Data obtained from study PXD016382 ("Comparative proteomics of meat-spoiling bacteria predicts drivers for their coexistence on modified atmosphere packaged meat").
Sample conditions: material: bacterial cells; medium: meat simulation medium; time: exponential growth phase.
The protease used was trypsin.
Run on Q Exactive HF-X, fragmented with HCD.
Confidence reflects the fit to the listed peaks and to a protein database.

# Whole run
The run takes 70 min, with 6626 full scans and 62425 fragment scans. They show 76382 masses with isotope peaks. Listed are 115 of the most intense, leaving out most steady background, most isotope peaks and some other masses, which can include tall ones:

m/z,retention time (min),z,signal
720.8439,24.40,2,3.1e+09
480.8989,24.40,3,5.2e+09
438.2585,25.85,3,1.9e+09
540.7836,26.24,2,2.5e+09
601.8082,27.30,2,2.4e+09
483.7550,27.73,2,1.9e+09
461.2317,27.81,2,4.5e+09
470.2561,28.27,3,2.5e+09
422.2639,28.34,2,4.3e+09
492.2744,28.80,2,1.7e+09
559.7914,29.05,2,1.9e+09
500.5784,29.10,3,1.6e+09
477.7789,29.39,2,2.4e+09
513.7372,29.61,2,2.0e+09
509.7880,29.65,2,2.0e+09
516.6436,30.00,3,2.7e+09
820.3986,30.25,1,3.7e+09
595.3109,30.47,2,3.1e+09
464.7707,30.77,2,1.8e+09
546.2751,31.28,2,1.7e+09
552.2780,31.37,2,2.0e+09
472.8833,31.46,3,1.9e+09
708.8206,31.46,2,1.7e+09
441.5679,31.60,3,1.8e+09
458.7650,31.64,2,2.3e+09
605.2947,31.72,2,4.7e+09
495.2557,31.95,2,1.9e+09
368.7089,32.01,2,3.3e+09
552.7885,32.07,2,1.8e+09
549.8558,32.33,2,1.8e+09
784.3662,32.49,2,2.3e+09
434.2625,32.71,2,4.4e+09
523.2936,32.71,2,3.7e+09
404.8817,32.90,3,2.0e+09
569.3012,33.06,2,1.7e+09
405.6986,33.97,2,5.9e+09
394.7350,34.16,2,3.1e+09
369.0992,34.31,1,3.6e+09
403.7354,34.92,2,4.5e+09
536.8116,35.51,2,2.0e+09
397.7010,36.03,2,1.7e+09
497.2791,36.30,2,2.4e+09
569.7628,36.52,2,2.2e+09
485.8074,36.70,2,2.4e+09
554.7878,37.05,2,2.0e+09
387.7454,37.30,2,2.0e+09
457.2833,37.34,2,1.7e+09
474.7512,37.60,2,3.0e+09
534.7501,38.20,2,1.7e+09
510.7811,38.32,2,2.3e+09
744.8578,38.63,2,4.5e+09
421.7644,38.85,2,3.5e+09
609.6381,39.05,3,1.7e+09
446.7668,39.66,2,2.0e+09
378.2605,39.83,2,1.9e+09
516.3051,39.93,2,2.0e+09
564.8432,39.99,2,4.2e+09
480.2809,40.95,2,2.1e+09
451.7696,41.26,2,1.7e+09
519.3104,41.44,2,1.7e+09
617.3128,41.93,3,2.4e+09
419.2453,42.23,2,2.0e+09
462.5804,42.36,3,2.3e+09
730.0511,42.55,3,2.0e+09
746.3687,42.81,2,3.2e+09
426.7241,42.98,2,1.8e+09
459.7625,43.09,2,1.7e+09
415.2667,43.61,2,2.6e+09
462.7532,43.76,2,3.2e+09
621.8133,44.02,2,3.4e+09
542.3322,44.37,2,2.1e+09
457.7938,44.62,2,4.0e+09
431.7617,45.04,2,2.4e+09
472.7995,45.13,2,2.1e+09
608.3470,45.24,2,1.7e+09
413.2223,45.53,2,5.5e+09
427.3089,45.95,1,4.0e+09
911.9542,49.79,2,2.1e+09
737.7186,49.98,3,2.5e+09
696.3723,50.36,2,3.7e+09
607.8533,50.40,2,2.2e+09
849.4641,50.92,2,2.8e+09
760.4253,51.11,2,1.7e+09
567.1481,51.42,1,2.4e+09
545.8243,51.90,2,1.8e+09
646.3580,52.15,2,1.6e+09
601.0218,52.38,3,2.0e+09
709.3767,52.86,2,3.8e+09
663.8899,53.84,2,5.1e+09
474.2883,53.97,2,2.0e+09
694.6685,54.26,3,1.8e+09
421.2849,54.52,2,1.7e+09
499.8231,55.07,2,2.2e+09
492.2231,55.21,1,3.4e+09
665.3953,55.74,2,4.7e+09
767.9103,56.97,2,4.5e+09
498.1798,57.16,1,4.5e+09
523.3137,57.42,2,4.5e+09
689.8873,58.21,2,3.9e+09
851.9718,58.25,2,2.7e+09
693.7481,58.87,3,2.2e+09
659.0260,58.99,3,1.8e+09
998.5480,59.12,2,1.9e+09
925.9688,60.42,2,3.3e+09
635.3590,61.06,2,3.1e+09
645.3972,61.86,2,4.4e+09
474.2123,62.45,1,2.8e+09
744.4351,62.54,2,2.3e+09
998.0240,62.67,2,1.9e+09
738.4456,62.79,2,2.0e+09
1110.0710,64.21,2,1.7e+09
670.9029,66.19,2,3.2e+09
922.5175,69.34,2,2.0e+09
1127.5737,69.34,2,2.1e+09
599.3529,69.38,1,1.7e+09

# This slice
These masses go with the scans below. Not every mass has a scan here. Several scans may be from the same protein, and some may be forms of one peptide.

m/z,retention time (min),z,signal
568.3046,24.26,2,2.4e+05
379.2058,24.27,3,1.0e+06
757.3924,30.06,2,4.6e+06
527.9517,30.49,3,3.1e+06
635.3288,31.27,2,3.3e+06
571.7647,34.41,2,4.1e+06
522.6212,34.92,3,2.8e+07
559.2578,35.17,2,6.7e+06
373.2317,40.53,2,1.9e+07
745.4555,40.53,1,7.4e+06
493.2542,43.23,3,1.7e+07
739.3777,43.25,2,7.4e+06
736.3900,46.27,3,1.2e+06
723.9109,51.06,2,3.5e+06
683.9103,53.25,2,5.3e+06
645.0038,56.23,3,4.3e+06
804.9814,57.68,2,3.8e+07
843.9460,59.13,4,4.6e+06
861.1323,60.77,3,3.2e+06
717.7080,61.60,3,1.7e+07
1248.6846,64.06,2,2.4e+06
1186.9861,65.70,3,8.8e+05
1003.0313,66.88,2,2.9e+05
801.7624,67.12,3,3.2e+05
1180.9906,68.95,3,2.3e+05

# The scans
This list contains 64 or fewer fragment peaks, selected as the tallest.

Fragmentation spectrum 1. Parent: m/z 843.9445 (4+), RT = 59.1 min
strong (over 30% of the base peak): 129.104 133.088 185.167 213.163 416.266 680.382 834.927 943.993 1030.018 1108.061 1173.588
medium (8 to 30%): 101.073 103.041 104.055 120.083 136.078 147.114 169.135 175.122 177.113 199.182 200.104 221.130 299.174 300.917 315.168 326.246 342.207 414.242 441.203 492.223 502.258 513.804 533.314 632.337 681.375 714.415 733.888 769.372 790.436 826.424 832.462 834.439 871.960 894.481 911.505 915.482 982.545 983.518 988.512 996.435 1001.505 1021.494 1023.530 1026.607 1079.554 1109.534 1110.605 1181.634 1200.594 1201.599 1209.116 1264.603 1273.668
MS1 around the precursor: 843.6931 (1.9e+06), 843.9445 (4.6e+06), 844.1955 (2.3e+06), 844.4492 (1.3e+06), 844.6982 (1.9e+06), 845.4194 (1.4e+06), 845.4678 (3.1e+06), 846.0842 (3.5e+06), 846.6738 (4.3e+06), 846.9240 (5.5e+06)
Labelled peaks:
imm Q	101.073
imm M	104.055
imm F	120.083
imm Y	136.078
y1	175.122
a2	185.167
internal-QA	200.104
b2	213.163
b3	326.246
y4	416.266
y6	632.337
b7	714.415
y14(2+)	733.888
y15(2+)	790.436
y8	832.462
y16(2+)	871.960
y17(2+)	915.482
y18(2+)	943.993
y19(2+)	1001.505
y20-17(2+)	1021.494
b10	1026.607
y20(2+)	1030.018
y21(2+)	1079.554
y22(2+)	1108.061
y23(2+)	1173.588
y24-17(2+)	1200.594
y24(2+)	1209.116
y25-17(2+)	1264.603
ID: IVLTTDALQAMGVGDGSYLFGGHHVTVTDGIAR via the M+1 peak
Confidence: 99%

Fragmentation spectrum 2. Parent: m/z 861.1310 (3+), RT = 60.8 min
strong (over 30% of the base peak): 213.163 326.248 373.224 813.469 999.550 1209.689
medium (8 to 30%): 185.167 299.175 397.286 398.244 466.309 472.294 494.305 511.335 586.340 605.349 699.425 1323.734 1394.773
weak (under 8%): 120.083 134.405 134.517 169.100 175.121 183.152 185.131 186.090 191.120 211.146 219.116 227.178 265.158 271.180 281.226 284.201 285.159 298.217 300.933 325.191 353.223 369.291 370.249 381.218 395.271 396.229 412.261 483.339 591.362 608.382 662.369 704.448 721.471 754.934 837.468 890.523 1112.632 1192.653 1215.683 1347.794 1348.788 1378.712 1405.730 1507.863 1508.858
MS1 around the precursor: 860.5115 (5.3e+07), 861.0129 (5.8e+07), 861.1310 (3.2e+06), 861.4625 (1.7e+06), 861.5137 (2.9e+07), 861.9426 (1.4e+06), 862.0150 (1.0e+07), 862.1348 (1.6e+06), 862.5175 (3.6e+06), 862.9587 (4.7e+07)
Labelled peaks: no assignments
ID: none found

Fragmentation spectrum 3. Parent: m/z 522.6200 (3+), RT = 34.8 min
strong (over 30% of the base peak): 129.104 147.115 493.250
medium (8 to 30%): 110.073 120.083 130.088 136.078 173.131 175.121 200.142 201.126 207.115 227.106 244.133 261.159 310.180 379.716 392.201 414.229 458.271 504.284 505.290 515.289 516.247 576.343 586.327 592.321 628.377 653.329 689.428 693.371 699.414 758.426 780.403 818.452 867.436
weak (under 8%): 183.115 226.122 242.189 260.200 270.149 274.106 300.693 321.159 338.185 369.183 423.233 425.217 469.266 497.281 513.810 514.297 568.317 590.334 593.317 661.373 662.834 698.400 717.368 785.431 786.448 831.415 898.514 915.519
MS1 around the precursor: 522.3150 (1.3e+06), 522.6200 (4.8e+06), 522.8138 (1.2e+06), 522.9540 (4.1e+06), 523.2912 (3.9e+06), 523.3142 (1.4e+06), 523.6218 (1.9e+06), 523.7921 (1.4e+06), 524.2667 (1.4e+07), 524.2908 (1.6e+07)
Labelled peaks:
y1-18	129.104
y1-17	130.088
y1	147.115
b2	242.189
y2-17	244.133
y2	261.159
internal-DGT	274.106
y6-18(2+)	338.185
y3	392.201
y8-18(2+)	425.217
y4	493.250
b5-18	497.281
b5	515.289
y5	592.321
b6	628.377
y13(2+)	662.834
y6	693.371
b7	699.414
y7	780.403
b8	786.448
y8	867.436
ID: LKDGTLASSTVTMNK
Confidence: 99%

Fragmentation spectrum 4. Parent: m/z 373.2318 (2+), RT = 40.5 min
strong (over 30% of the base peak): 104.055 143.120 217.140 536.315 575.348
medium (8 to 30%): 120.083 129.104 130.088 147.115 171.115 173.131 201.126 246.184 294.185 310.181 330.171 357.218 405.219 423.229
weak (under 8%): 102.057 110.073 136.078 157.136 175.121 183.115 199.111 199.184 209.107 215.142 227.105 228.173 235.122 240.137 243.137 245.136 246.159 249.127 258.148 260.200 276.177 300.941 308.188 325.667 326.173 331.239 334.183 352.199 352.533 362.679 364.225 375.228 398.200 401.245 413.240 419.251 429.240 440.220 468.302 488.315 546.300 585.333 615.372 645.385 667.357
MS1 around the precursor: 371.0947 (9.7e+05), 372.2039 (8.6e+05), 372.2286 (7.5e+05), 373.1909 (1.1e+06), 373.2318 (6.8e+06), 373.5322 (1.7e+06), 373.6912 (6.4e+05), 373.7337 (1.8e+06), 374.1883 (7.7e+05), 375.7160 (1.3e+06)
Labelled peaks:
imm E	102.057
y1-18	129.104
y1-17	130.088
a2	143.120
y1	147.115
b2	171.115
internal-IS-28	173.131
internal-IS-18	183.115
internal-IS	201.126
internal-LE-28	215.142
y2-18	228.173
b3-18	240.137
internal-LE	243.137
y2	246.184
b3	258.148
internal-SLE	330.171
y3-18	357.218
p-18(2+)	364.225
y3	375.228
internal-SLEV	429.240
y4	488.315
y5	575.348
ID: GISLEVK
Confidence: 85%

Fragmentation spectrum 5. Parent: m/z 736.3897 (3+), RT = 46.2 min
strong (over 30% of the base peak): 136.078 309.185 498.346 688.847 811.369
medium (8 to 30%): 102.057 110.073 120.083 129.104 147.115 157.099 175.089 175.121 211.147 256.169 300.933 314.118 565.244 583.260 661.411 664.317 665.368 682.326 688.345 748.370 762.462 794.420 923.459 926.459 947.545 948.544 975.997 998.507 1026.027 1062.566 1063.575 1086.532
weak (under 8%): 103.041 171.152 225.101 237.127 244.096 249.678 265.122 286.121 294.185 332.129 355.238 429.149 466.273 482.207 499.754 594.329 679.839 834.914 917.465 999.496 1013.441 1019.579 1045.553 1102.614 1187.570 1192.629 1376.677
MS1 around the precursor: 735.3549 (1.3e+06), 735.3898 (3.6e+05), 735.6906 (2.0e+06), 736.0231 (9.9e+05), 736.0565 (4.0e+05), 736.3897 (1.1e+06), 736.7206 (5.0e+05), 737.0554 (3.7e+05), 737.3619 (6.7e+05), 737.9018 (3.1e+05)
Labelled peaks:
imm E	102.057
imm H	110.073
imm F	120.083
a2	129.104
imm Y	136.078
y1	147.115
b2	157.099
b3	256.169
y2	294.185
b4	355.238
y4	466.273
y5	594.329
y6	665.368
y7	794.420
y17-18(2+)	917.465
y8	923.459
y17(2+)	926.459
b10	948.544
y18(2+)	975.997
b11	1019.579
y9	1086.532
b12-18	1102.614
y10	1187.570
ID: GVVVAIAHSNATYEEAQTAFK via the M+1 peak
Confidence: 99%

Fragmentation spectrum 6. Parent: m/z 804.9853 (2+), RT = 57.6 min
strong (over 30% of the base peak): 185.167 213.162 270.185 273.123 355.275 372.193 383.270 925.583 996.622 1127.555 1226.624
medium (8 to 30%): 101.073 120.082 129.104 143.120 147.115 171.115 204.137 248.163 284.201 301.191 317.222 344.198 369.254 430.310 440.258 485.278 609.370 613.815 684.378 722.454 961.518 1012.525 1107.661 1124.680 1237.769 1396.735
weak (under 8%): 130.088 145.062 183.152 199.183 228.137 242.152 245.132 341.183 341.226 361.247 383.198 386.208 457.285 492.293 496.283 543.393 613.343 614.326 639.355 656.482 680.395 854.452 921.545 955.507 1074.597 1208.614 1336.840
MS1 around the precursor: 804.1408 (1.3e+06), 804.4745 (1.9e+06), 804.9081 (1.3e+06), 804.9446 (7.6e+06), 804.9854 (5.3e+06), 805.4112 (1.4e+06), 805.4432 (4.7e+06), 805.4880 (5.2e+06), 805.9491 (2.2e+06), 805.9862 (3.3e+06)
Labelled peaks:
imm Q	101.073
y1-18	129.104
y1-17	130.088
b2	145.062
y1	147.115
y2	204.137
b3	273.123
internal-LIG	284.201
y3	317.222
a4	344.198
b4	372.193
internal-PGDI	383.198
y4	430.310
a5	457.285
b5	485.278
internal-PGDIL	496.283
y5	543.393
internal-PGDILL	609.370
b6	613.343
y6	656.482
b7	684.378
y9	925.583
y10	996.622
y11-17	1107.661
y11	1124.680
y12	1237.769
y13	1336.840
ID: SGQVLQAPGDILLIGK
Confidence: 90%

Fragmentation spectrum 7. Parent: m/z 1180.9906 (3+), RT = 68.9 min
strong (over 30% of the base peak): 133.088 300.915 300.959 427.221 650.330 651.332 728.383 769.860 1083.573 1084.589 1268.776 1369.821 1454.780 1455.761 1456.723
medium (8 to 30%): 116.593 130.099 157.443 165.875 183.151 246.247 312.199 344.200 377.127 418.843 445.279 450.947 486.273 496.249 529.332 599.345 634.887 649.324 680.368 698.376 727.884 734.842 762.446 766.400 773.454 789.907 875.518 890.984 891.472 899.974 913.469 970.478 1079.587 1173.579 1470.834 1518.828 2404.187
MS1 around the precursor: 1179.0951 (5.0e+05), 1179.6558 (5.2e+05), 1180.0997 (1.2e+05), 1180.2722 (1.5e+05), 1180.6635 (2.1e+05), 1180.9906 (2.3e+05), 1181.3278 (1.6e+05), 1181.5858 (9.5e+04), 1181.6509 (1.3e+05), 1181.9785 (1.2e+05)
Labelled peaks:
internal-PLTD	427.221
y4	445.279
y12(2+)	634.887
b7	766.400
y7	773.454
b15-18(2+)	789.907
b17(2+)	890.984
b8	913.469
b9	970.478
b10	1083.573
y12	1268.776
y13	1369.821
y14	1470.834
ID: SLQHSVNFGIPLTDSIAMASTTPATILNLTQLGK via the M+1 peak
Confidence: 60%

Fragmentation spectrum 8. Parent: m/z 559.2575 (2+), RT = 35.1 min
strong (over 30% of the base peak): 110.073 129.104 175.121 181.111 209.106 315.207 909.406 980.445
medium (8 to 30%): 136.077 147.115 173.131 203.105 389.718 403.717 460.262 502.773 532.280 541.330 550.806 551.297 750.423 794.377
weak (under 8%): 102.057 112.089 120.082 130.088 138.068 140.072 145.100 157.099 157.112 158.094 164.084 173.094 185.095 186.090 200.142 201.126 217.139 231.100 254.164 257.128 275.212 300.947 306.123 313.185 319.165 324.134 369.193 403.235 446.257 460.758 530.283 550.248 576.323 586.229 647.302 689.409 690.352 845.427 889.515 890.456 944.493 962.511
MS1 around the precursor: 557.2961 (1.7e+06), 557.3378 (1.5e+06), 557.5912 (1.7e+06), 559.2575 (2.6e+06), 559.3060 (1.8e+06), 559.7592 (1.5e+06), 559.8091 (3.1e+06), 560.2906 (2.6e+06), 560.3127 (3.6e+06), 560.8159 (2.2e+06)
Labelled peaks:
imm E	102.057
imm H	110.073
imm R-17	112.089
imm F	120.082
y1-18	157.112
y1-17	158.094
y1	175.121
a2	181.111
b2	209.106
b3-18	306.123
b3	324.134
y3	403.235
y4	532.280
p-18(2+)	550.248
b5	586.229
y5	647.302
y6	794.377
y7	909.406
y8	980.445
ID: HADFDELDR
Confidence: 99%

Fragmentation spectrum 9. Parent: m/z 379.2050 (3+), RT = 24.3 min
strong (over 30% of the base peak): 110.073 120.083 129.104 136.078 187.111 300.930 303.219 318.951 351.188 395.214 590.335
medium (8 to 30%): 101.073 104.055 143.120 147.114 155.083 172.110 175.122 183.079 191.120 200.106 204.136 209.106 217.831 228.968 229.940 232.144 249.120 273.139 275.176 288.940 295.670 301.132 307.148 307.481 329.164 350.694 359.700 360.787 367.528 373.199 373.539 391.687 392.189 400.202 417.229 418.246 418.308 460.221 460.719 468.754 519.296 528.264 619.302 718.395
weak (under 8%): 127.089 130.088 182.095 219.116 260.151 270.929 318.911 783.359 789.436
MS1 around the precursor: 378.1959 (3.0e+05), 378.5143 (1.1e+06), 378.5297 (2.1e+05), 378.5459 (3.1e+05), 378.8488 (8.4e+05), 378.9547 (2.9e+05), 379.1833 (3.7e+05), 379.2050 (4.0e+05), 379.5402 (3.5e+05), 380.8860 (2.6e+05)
Labelled peaks:
a1	101.073
imm F	120.083
a2	172.110
y1	175.122
b2-18	182.095
b2-17	183.079
internal-AF-28	191.120
b2	200.106
internal-AF	219.116
y4(2+)	260.151
y5(2+)	295.670
y2	303.219
b3-18	329.164
y6-18(2+)	350.694
y6-17(2+)	351.188
y6(2+)	359.700
p-18(3+)	373.199
y7(2+)	395.214
b4-18	400.202
y3	418.246
y8(2+)	468.754
y4	519.296
b5-18	528.264
y5	590.335
y6	718.395
y7	789.436
ID: QAFAQATDKR
Confidence: 99%

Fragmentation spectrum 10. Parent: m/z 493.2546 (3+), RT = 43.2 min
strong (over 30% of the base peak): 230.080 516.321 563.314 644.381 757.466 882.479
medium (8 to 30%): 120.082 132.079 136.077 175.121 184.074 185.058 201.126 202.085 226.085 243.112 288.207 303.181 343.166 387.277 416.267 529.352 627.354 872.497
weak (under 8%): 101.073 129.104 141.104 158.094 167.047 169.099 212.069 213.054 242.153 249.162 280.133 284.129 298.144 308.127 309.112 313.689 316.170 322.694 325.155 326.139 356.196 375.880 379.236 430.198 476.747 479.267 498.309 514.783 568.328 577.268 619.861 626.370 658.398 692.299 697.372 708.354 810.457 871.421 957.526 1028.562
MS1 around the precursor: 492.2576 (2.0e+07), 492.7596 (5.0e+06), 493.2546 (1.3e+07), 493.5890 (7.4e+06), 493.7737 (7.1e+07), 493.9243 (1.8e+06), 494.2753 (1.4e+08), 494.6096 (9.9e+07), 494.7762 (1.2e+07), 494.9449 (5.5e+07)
Labelled peaks:
imm Q	101.073
imm F	120.082
y1-17	158.094
y1	175.121
b5-18(2+)	280.133
y2	303.181
y3	416.267
b4	430.198
y4	529.352
b5	577.268
y5	658.398
b6	692.299
ID: KDDAFDQELLQR
Confidence: 90%
Looks chimeric with: NDLQEVLR [z=2] - b2 230.080, y2 288.207, b3 343.166, y3 387.277, y4 516.321, y5 644.381, y6 757.466, y7 872.497

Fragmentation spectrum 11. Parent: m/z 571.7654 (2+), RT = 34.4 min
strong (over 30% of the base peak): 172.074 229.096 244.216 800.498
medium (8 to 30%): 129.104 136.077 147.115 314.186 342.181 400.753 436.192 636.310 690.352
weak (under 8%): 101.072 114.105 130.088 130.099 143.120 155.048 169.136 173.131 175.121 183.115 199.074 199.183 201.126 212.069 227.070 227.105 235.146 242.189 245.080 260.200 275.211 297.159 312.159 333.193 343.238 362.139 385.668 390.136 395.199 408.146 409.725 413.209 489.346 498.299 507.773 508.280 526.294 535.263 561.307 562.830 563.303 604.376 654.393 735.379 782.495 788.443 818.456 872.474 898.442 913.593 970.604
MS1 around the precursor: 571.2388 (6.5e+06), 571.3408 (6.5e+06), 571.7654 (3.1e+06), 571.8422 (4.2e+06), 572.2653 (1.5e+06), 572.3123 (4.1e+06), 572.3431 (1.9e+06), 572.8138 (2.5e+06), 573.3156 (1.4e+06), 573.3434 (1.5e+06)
Labelled peaks:
y1-18	129.104
y1-17	130.088
imm Y	136.077
y1	147.115
b2-18	227.070
b2	245.080
b3-18	390.136
b3	408.146
y3	436.192
y4	535.263
y5	636.310
y6	735.379
y7	898.442
ID: EDYVTVC[Carbamidomethyl]EK
Confidence: 99%
Looks chimeric with: NGGIPVDTLKK [z=2] - b2 172.074, b3 229.096, y2 275.211, b4 342.181, y4 489.346, y5 604.376, y7 800.498, y9 970.604

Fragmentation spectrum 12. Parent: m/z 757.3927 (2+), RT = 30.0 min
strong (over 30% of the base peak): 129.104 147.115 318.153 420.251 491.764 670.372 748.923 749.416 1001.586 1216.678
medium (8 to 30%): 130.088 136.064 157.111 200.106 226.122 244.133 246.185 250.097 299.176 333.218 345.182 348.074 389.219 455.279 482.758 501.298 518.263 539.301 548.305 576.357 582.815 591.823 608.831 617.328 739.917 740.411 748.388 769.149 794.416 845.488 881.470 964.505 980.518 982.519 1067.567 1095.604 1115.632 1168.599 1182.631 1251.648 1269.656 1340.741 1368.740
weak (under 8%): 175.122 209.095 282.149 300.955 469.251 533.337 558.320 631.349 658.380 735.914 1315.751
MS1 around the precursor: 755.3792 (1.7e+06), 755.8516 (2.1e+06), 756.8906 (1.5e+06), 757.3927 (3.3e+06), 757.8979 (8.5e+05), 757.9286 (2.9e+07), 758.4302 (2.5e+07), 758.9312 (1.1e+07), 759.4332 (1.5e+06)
Labelled peaks:
y1-18	129.104
y1-17	130.088
y1	147.115
b2-18	226.122
b2	244.133
b3	345.182
y3	389.219
y4	518.263
y5	631.349
y6	794.416
y8	980.518
y10	1168.599
y11-18	1251.648
y11	1269.656
ID: DKTTSSVYIENQK via the M+1 peak
Confidence: 99%

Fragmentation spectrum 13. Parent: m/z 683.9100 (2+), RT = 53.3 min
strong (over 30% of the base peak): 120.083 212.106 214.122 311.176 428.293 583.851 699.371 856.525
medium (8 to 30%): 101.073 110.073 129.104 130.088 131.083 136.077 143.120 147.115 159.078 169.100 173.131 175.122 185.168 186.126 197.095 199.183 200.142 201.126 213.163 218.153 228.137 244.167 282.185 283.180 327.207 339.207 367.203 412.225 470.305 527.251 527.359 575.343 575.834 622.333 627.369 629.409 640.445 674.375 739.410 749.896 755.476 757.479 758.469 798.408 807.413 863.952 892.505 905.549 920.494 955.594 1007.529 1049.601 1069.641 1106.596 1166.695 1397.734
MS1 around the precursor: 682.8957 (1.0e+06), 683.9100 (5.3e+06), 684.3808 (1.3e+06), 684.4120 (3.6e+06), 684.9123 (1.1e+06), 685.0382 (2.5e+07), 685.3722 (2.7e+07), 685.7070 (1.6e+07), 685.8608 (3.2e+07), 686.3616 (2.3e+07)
Labelled peaks:
y1-18	129.104
y1-17	130.088
y1	147.115
a2	173.131
y2-18	200.142
b2	201.126
y2	218.153
internal-PIA	282.185
internal-PNV	311.176
b4	412.225
y4	428.293
internal-PNVTD	527.251
y5	527.359
y11-17(2+)	575.343
y11(2+)	583.851
y12(2+)	627.369
y6	640.445
y7	755.476
y8	856.525
y9	955.594
y10	1069.641
y11	1166.695
ID: LSPNVTDIVPIAK
Confidence: 99%

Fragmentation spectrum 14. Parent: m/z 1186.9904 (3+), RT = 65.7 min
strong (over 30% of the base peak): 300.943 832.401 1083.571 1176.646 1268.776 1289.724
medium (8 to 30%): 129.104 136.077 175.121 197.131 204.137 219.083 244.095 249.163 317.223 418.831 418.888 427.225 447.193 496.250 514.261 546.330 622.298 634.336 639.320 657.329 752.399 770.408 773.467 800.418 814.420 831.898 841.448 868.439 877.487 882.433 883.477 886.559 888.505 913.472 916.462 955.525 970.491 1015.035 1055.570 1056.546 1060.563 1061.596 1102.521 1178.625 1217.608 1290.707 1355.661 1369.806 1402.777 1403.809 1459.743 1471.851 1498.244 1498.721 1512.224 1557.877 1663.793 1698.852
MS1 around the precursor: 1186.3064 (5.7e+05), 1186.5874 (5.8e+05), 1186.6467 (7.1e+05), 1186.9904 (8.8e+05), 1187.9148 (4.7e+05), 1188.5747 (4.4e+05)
Labelled peaks:
y1-18	129.104
y2	204.137
y3	317.223
internal-PLTD	427.225
internal-PLTDS	514.261
y5	546.330
b6-18	634.336
y7	773.467
y8	886.559
y17(2+)	888.505
b8	913.472
b9	970.491
b10	1083.571
y12	1268.776
y13	1369.806
ID: SLQHSVNFGIPLTDSIAM[Oxidation]ASTTPATILNLTQLGK via the M+3 peak
Confidence: 90%

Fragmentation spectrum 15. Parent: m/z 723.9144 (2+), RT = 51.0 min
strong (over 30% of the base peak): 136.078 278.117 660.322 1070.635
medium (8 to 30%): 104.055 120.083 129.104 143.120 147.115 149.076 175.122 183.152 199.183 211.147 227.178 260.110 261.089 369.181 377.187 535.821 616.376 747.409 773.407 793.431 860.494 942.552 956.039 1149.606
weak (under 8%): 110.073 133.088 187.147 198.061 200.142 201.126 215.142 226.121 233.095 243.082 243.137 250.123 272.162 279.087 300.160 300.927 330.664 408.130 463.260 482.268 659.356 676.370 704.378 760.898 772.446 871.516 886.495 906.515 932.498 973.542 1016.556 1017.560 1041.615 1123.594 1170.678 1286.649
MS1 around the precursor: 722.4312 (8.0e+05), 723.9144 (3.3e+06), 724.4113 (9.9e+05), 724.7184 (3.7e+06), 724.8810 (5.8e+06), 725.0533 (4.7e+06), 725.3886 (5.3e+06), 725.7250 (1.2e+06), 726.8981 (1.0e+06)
Labelled peaks:
y1-18	129.104
imm Y	136.078
y1	147.115
a2	250.123
b2-18	260.110
b2-17	261.089
b2	278.117
b3	377.187
y5	463.260
y11(2+)	535.821
y7	676.370
y8	747.409
y9	860.494
y11	1070.635
ID: YNVPIIANVAGSTK
Confidence: 99%
Looks chimeric with: M[Oxidation]MEVAVLENLQR [z=2] - y1 175.122, b2 279.087, b3 408.130, y5 659.356, y6 772.446, y7 871.516, y8 942.552, y9 1041.615

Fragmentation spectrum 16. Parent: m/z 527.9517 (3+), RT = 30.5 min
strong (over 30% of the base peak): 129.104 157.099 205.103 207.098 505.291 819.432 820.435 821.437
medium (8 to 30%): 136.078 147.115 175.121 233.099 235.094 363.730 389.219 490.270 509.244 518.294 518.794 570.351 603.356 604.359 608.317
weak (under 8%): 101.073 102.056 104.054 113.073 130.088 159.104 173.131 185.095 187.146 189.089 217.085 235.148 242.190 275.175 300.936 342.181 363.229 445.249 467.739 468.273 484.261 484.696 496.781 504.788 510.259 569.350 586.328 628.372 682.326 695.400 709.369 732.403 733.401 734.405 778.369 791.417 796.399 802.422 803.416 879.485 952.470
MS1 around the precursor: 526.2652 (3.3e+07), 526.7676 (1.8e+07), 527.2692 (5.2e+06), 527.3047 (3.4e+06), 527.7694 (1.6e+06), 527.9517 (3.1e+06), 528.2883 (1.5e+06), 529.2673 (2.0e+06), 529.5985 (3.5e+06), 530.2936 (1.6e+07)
Compared with scan 3, this peptide measures about 16.00 Da heavier. Shared peaks include scan 3's b2, b6 and y1. Shifted by that mass: scan 3's y4 to 509.244, y5 to 608.317, y6 to 709.369, y7 to 796.399.
Labelled peaks:
imm M	104.054
y1-18	129.104
y1-17	130.088
y1	147.115
b2	242.190
y4-64	445.249
y4	509.244
y5	608.317
b6	628.372
y6	709.369
y7-64	732.403
p(2+)	791.417
y7	796.399
y8-64	819.432
ID: LKDGTLASSTVTM[Oxidation]NK
Confidence: 90%

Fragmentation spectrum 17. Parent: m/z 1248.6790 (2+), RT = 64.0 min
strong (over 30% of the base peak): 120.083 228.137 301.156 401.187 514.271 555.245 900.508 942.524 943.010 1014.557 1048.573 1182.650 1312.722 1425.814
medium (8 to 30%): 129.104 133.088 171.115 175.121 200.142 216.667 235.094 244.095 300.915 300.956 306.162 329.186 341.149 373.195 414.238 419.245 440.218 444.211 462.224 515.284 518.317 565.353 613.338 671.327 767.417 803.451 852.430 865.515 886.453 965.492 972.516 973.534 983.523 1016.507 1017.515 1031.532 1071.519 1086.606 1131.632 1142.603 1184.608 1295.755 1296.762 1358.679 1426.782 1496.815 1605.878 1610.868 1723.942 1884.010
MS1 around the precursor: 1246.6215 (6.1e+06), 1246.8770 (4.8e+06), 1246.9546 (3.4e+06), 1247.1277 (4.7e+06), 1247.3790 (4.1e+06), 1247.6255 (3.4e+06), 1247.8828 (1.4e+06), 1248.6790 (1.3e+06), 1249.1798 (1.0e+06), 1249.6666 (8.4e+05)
Labelled peaks:
b2	171.115
y1	175.121
y2	306.162
y3	419.245
y4	518.317
y7	803.451
b9	886.453
y8	900.508
y9	1014.557
y20(2+)	1048.573
b11	1071.519
y10	1142.603
b12	1184.608
y12	1312.722
y13	1425.814
y14	1496.815
y15	1610.868
y16	1723.942
ID: VAETPSGMLNAIGLQNPGLDVIMR
Confidence: 90%

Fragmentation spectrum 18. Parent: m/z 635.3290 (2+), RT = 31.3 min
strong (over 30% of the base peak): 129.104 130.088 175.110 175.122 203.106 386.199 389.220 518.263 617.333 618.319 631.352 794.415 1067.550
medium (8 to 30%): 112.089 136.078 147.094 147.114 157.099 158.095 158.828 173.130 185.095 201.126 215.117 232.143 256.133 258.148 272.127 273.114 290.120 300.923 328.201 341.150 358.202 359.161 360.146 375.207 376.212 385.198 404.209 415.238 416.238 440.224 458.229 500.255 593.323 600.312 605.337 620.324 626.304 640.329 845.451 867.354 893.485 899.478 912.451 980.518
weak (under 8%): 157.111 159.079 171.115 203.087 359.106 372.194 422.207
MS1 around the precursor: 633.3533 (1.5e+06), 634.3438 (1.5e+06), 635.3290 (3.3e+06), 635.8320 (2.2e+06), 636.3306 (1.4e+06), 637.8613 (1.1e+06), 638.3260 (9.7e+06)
Labelled peaks:
y1-18	129.104
y1-17	130.088
imm Y	136.078
y1	147.114
a2	175.110
b2-18	185.095
b2	203.106
y2-17	258.148
b3-18	272.127
b4-18	359.161
y3-17	372.194
y3	389.220
b5-18	458.229
y4-18	500.255
y4	518.263
y5	631.352
y6	794.415
y7	893.485
y8	980.518
y9	1067.550
ID: TTSSVYIENQK
Confidence: 99%

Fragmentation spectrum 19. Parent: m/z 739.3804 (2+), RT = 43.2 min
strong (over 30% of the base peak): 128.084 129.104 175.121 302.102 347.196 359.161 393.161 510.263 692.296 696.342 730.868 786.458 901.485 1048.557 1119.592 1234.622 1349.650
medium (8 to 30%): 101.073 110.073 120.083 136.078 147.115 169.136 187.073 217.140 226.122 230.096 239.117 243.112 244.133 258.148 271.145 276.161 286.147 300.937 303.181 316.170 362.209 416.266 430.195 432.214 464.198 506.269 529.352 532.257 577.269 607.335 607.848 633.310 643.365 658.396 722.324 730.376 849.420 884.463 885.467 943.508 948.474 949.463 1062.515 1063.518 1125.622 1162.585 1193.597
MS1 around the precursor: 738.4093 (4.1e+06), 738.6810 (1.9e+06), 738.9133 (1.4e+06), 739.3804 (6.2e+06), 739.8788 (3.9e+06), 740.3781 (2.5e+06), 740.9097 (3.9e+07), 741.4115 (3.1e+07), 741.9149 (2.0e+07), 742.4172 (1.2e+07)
Same neutral mass as scan 10, at another charge and at about the same time. Shared peaks include that scan's b4, b5, b6, y1, y2, y3, y4 and y5.
Labelled peaks:
imm Q	101.073
imm F	120.083
y1	175.121
internal-DA	187.073
b2-18	226.122
b2	244.133
internal-DDA	302.102
y2	303.181
b3	359.161
y3	416.266
b4	430.195
y4	529.352
b5	577.269
y5	658.396
b6	692.296
p-18(2+)	730.376
p-17(2+)	730.868
y6	786.458
y7-17	884.463
y7-17 M+1	885.467
y7	901.485
y8	1048.557
y9	1119.592
y10	1234.622
y11	1349.650
ID: KDDAFDQELLQR
Confidence: 99%

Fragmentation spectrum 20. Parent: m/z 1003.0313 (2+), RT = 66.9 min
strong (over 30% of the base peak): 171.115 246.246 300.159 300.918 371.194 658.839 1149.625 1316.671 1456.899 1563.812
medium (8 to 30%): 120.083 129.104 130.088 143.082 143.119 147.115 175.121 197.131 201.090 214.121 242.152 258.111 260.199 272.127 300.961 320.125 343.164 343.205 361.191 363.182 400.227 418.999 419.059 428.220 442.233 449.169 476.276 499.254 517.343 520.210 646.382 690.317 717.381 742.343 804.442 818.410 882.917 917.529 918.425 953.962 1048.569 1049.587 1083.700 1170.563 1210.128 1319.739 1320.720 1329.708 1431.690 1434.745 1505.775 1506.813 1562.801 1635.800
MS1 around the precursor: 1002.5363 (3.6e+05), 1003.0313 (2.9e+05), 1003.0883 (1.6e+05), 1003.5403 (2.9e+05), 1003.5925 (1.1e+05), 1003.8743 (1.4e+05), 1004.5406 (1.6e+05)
Labelled peaks:
a2	143.119
b2	171.115
y1	175.121
internal-EAA	272.127
b3	300.159
y3	363.182
b4	371.194
b5	442.233
y4	476.276
b6	499.254
b9	742.343
y7	804.442
y8	917.529
y9	1048.569
y10	1149.625
y12	1319.739
y13	1434.745
y14	1505.775
y15	1562.801
y15 M+1	1563.812
ID: AVEAAGADGITMINTLLGMR via the M+1 peak
Confidence: 99%

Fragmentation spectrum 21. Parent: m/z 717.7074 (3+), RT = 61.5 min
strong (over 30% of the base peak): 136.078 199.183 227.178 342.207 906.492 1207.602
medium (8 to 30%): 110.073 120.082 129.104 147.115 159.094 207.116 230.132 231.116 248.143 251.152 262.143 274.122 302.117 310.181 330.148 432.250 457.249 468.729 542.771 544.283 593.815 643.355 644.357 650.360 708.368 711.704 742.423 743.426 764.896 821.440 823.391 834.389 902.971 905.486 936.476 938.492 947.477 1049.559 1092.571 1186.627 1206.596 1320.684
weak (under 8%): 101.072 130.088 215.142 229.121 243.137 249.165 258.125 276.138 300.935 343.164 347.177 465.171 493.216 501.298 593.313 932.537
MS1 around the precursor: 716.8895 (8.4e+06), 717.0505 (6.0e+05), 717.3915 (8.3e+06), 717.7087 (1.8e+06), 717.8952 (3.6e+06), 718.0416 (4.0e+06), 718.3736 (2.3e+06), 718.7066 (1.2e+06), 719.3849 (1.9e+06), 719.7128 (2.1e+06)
Labelled peaks:
a1	101.072
imm H	110.073
imm F	120.082
y1-18	129.104
y1-17	130.088
imm Y	136.078
y1	147.115
internal-DL	229.121
a2	248.143
internal-LH	251.152
b2-18	258.125
y2	262.143
b2	276.138
b3-17	330.148
internal-IND	343.164
b3	347.177
y4	432.250
b4-17	493.216
b9-18(2+)	542.771
y10(2+)	593.815
y11(2+)	650.360
y6	708.368
p-18(3+)	711.704
y13(2+)	764.896
y14(2+)	821.440
y7	823.391
b7-18	834.389
y15(2+)	902.971
y8	936.476
y16(2+)	938.492
b8-18	947.477
y9	1049.559
y10	1186.627
ID: QFAYINDLHILDFEGLDK
Confidence: 99%
Looks chimeric with: ILDWYVVSFYK [z=2] - b2 227.178, y2 310.181, b3 342.207, y3 457.249, y4 544.283, y5 643.355, y6 742.423, y7 905.486, y9 1206.596

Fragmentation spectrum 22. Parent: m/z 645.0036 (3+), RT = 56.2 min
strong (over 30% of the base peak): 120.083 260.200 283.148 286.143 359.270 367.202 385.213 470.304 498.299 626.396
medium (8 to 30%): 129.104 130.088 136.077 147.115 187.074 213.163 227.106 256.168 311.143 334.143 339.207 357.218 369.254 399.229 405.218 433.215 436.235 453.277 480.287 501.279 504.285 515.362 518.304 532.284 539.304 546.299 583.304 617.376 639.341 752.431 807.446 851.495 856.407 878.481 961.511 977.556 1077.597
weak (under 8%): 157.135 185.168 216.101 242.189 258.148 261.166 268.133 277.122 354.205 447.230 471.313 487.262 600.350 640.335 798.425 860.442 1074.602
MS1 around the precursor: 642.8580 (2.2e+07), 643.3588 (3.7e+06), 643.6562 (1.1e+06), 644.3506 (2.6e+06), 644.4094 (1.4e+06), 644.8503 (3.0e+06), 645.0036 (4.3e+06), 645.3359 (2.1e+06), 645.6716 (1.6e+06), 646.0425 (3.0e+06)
Labelled peaks:
imm F	120.083
y1-18	129.104
y1-17	130.088
imm Y	136.077
y1	147.115
b6-18(2+)	283.148
b5	436.235
y9(2+)	539.304
b6	583.304
y5	639.341
b7	640.335
y6	752.431
y7	851.495
b9	856.407
y9	1077.597
ID: HGGIAFGTDPEVIYDLTK
Confidence: 90%

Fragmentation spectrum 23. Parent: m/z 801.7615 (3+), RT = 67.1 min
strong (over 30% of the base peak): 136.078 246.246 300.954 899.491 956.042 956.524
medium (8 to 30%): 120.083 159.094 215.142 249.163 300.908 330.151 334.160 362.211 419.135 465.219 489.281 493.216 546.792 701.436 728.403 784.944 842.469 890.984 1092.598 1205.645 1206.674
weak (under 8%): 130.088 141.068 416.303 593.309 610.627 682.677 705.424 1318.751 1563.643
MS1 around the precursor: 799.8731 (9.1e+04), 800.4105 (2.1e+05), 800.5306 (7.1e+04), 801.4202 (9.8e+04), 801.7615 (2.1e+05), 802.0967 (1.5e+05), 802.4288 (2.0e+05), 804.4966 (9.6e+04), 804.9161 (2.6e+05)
Labelled peaks:
imm F	120.083
imm Y	136.078
b3	330.151
y3	416.303
a4	465.219
y8(2+)	489.281
b4	493.216
y9(2+)	546.792
y6	701.436
y12(2+)	728.403
y13(2+)	784.944
y14(2+)	842.469
y15-17(2+)	890.984
y15(2+)	899.491
y16(2+)	956.042
y9	1092.598
y10	1205.645
y11	1318.751
ID: [Gln->pyro-Glu]-QFAYINDLHILDFEGLDKLR
Confidence: 99%

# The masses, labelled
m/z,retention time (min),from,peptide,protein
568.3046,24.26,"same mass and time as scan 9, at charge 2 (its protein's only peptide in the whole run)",QAFAQATDKR,LLM class flavin-dependent oxidoreductase (A0AAW9JWJ0) (rests on one peptide)
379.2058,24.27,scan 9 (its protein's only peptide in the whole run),QAFAQATDKR,LLM class flavin-dependent oxidoreductase (A0AAW9JWJ0) (rests on one peptide)
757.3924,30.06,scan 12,DKTTSSVYIENQK via the M+1 peak,nagA
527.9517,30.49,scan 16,LKDGTLASSTVTM[Oxidation]NK,nagA
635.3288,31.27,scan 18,TTSSVYIENQK,nagA
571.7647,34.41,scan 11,EDYVTVC[Carbamidomethyl]EK,pyrD
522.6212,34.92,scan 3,LKDGTLASSTVTMNK,nagA
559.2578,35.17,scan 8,HADFDELDR,nagA
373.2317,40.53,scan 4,GISLEVK,minC
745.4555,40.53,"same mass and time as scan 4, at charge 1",GISLEVK,minC
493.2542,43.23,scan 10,KDDAFDQELLQR,DUF924 family protein (A0AAW9K5K9)
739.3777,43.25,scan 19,KDDAFDQELLQR,DUF924 family protein (A0AAW9K5K9)
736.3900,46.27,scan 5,GVVVAIAHSNATYEEAQTAFK via the M+1 peak,nagA
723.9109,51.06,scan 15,YNVPIIANVAGSTK,pyrD
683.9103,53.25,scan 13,LSPNVTDIVPIAK,pyrD
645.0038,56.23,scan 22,HGGIAFGTDPEVIYDLTK,pyrD
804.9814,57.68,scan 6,SGQVLQAPGDILLIGK,minC
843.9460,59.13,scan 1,IVLTTDALQAMGVGDGSYLFGGHHVTVTDGIAR via the M+1 peak,nagA
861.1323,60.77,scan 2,unlabelled,-
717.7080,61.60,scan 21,QFAYINDLHILDFEGLDK,minC
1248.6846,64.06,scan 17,VAETPSGMLNAIGLQNPGLDVIMR,pyrD
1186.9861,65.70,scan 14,SLQHSVNFGIPLTDSIAM[Oxidation]ASTTPATILNLTQLGK via the M+3 peak,nagA
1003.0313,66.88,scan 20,AVEAAGADGITMINTLLGMR via the M+1 peak,pyrD
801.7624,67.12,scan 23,[Gln->pyro-Glu]-QFAYINDLHILDFEGLDKLR,minC
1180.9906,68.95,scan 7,SLQHSVNFGIPLTDSIAMASTTPATILNLTQLGK via the M+1 peak (uncertain),"nagA, if the peptide is right"

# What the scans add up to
- Scans 1, 3, 5, 8, 12, 14, 16 and 18: 7 peptides of N-acetylglucosamine-6-phosphate deacetylase (nagA, A0AAW9JMH8). These scans cover residues 15-27, 151-159, 191-211 and 272-353 of its 384 residues. Scan 7 may belong here too.
- Scans 4, 6, 21 and 23: 4 peptides of Probable septum site-determining protein MinC (minC, A0AAW9KAT5). These scans cover residues 51-57, 114-129 and 197-216 of its 230 residues.
- Scans 11, 13, 15, 17, 20 and 22: 6 peptides of Dihydroorotate dehydrogenase (pyrD, A0AAW9K2G5). These scans cover residues 60-83, 92-114, 135-152 and 166-198 of its 305 residues.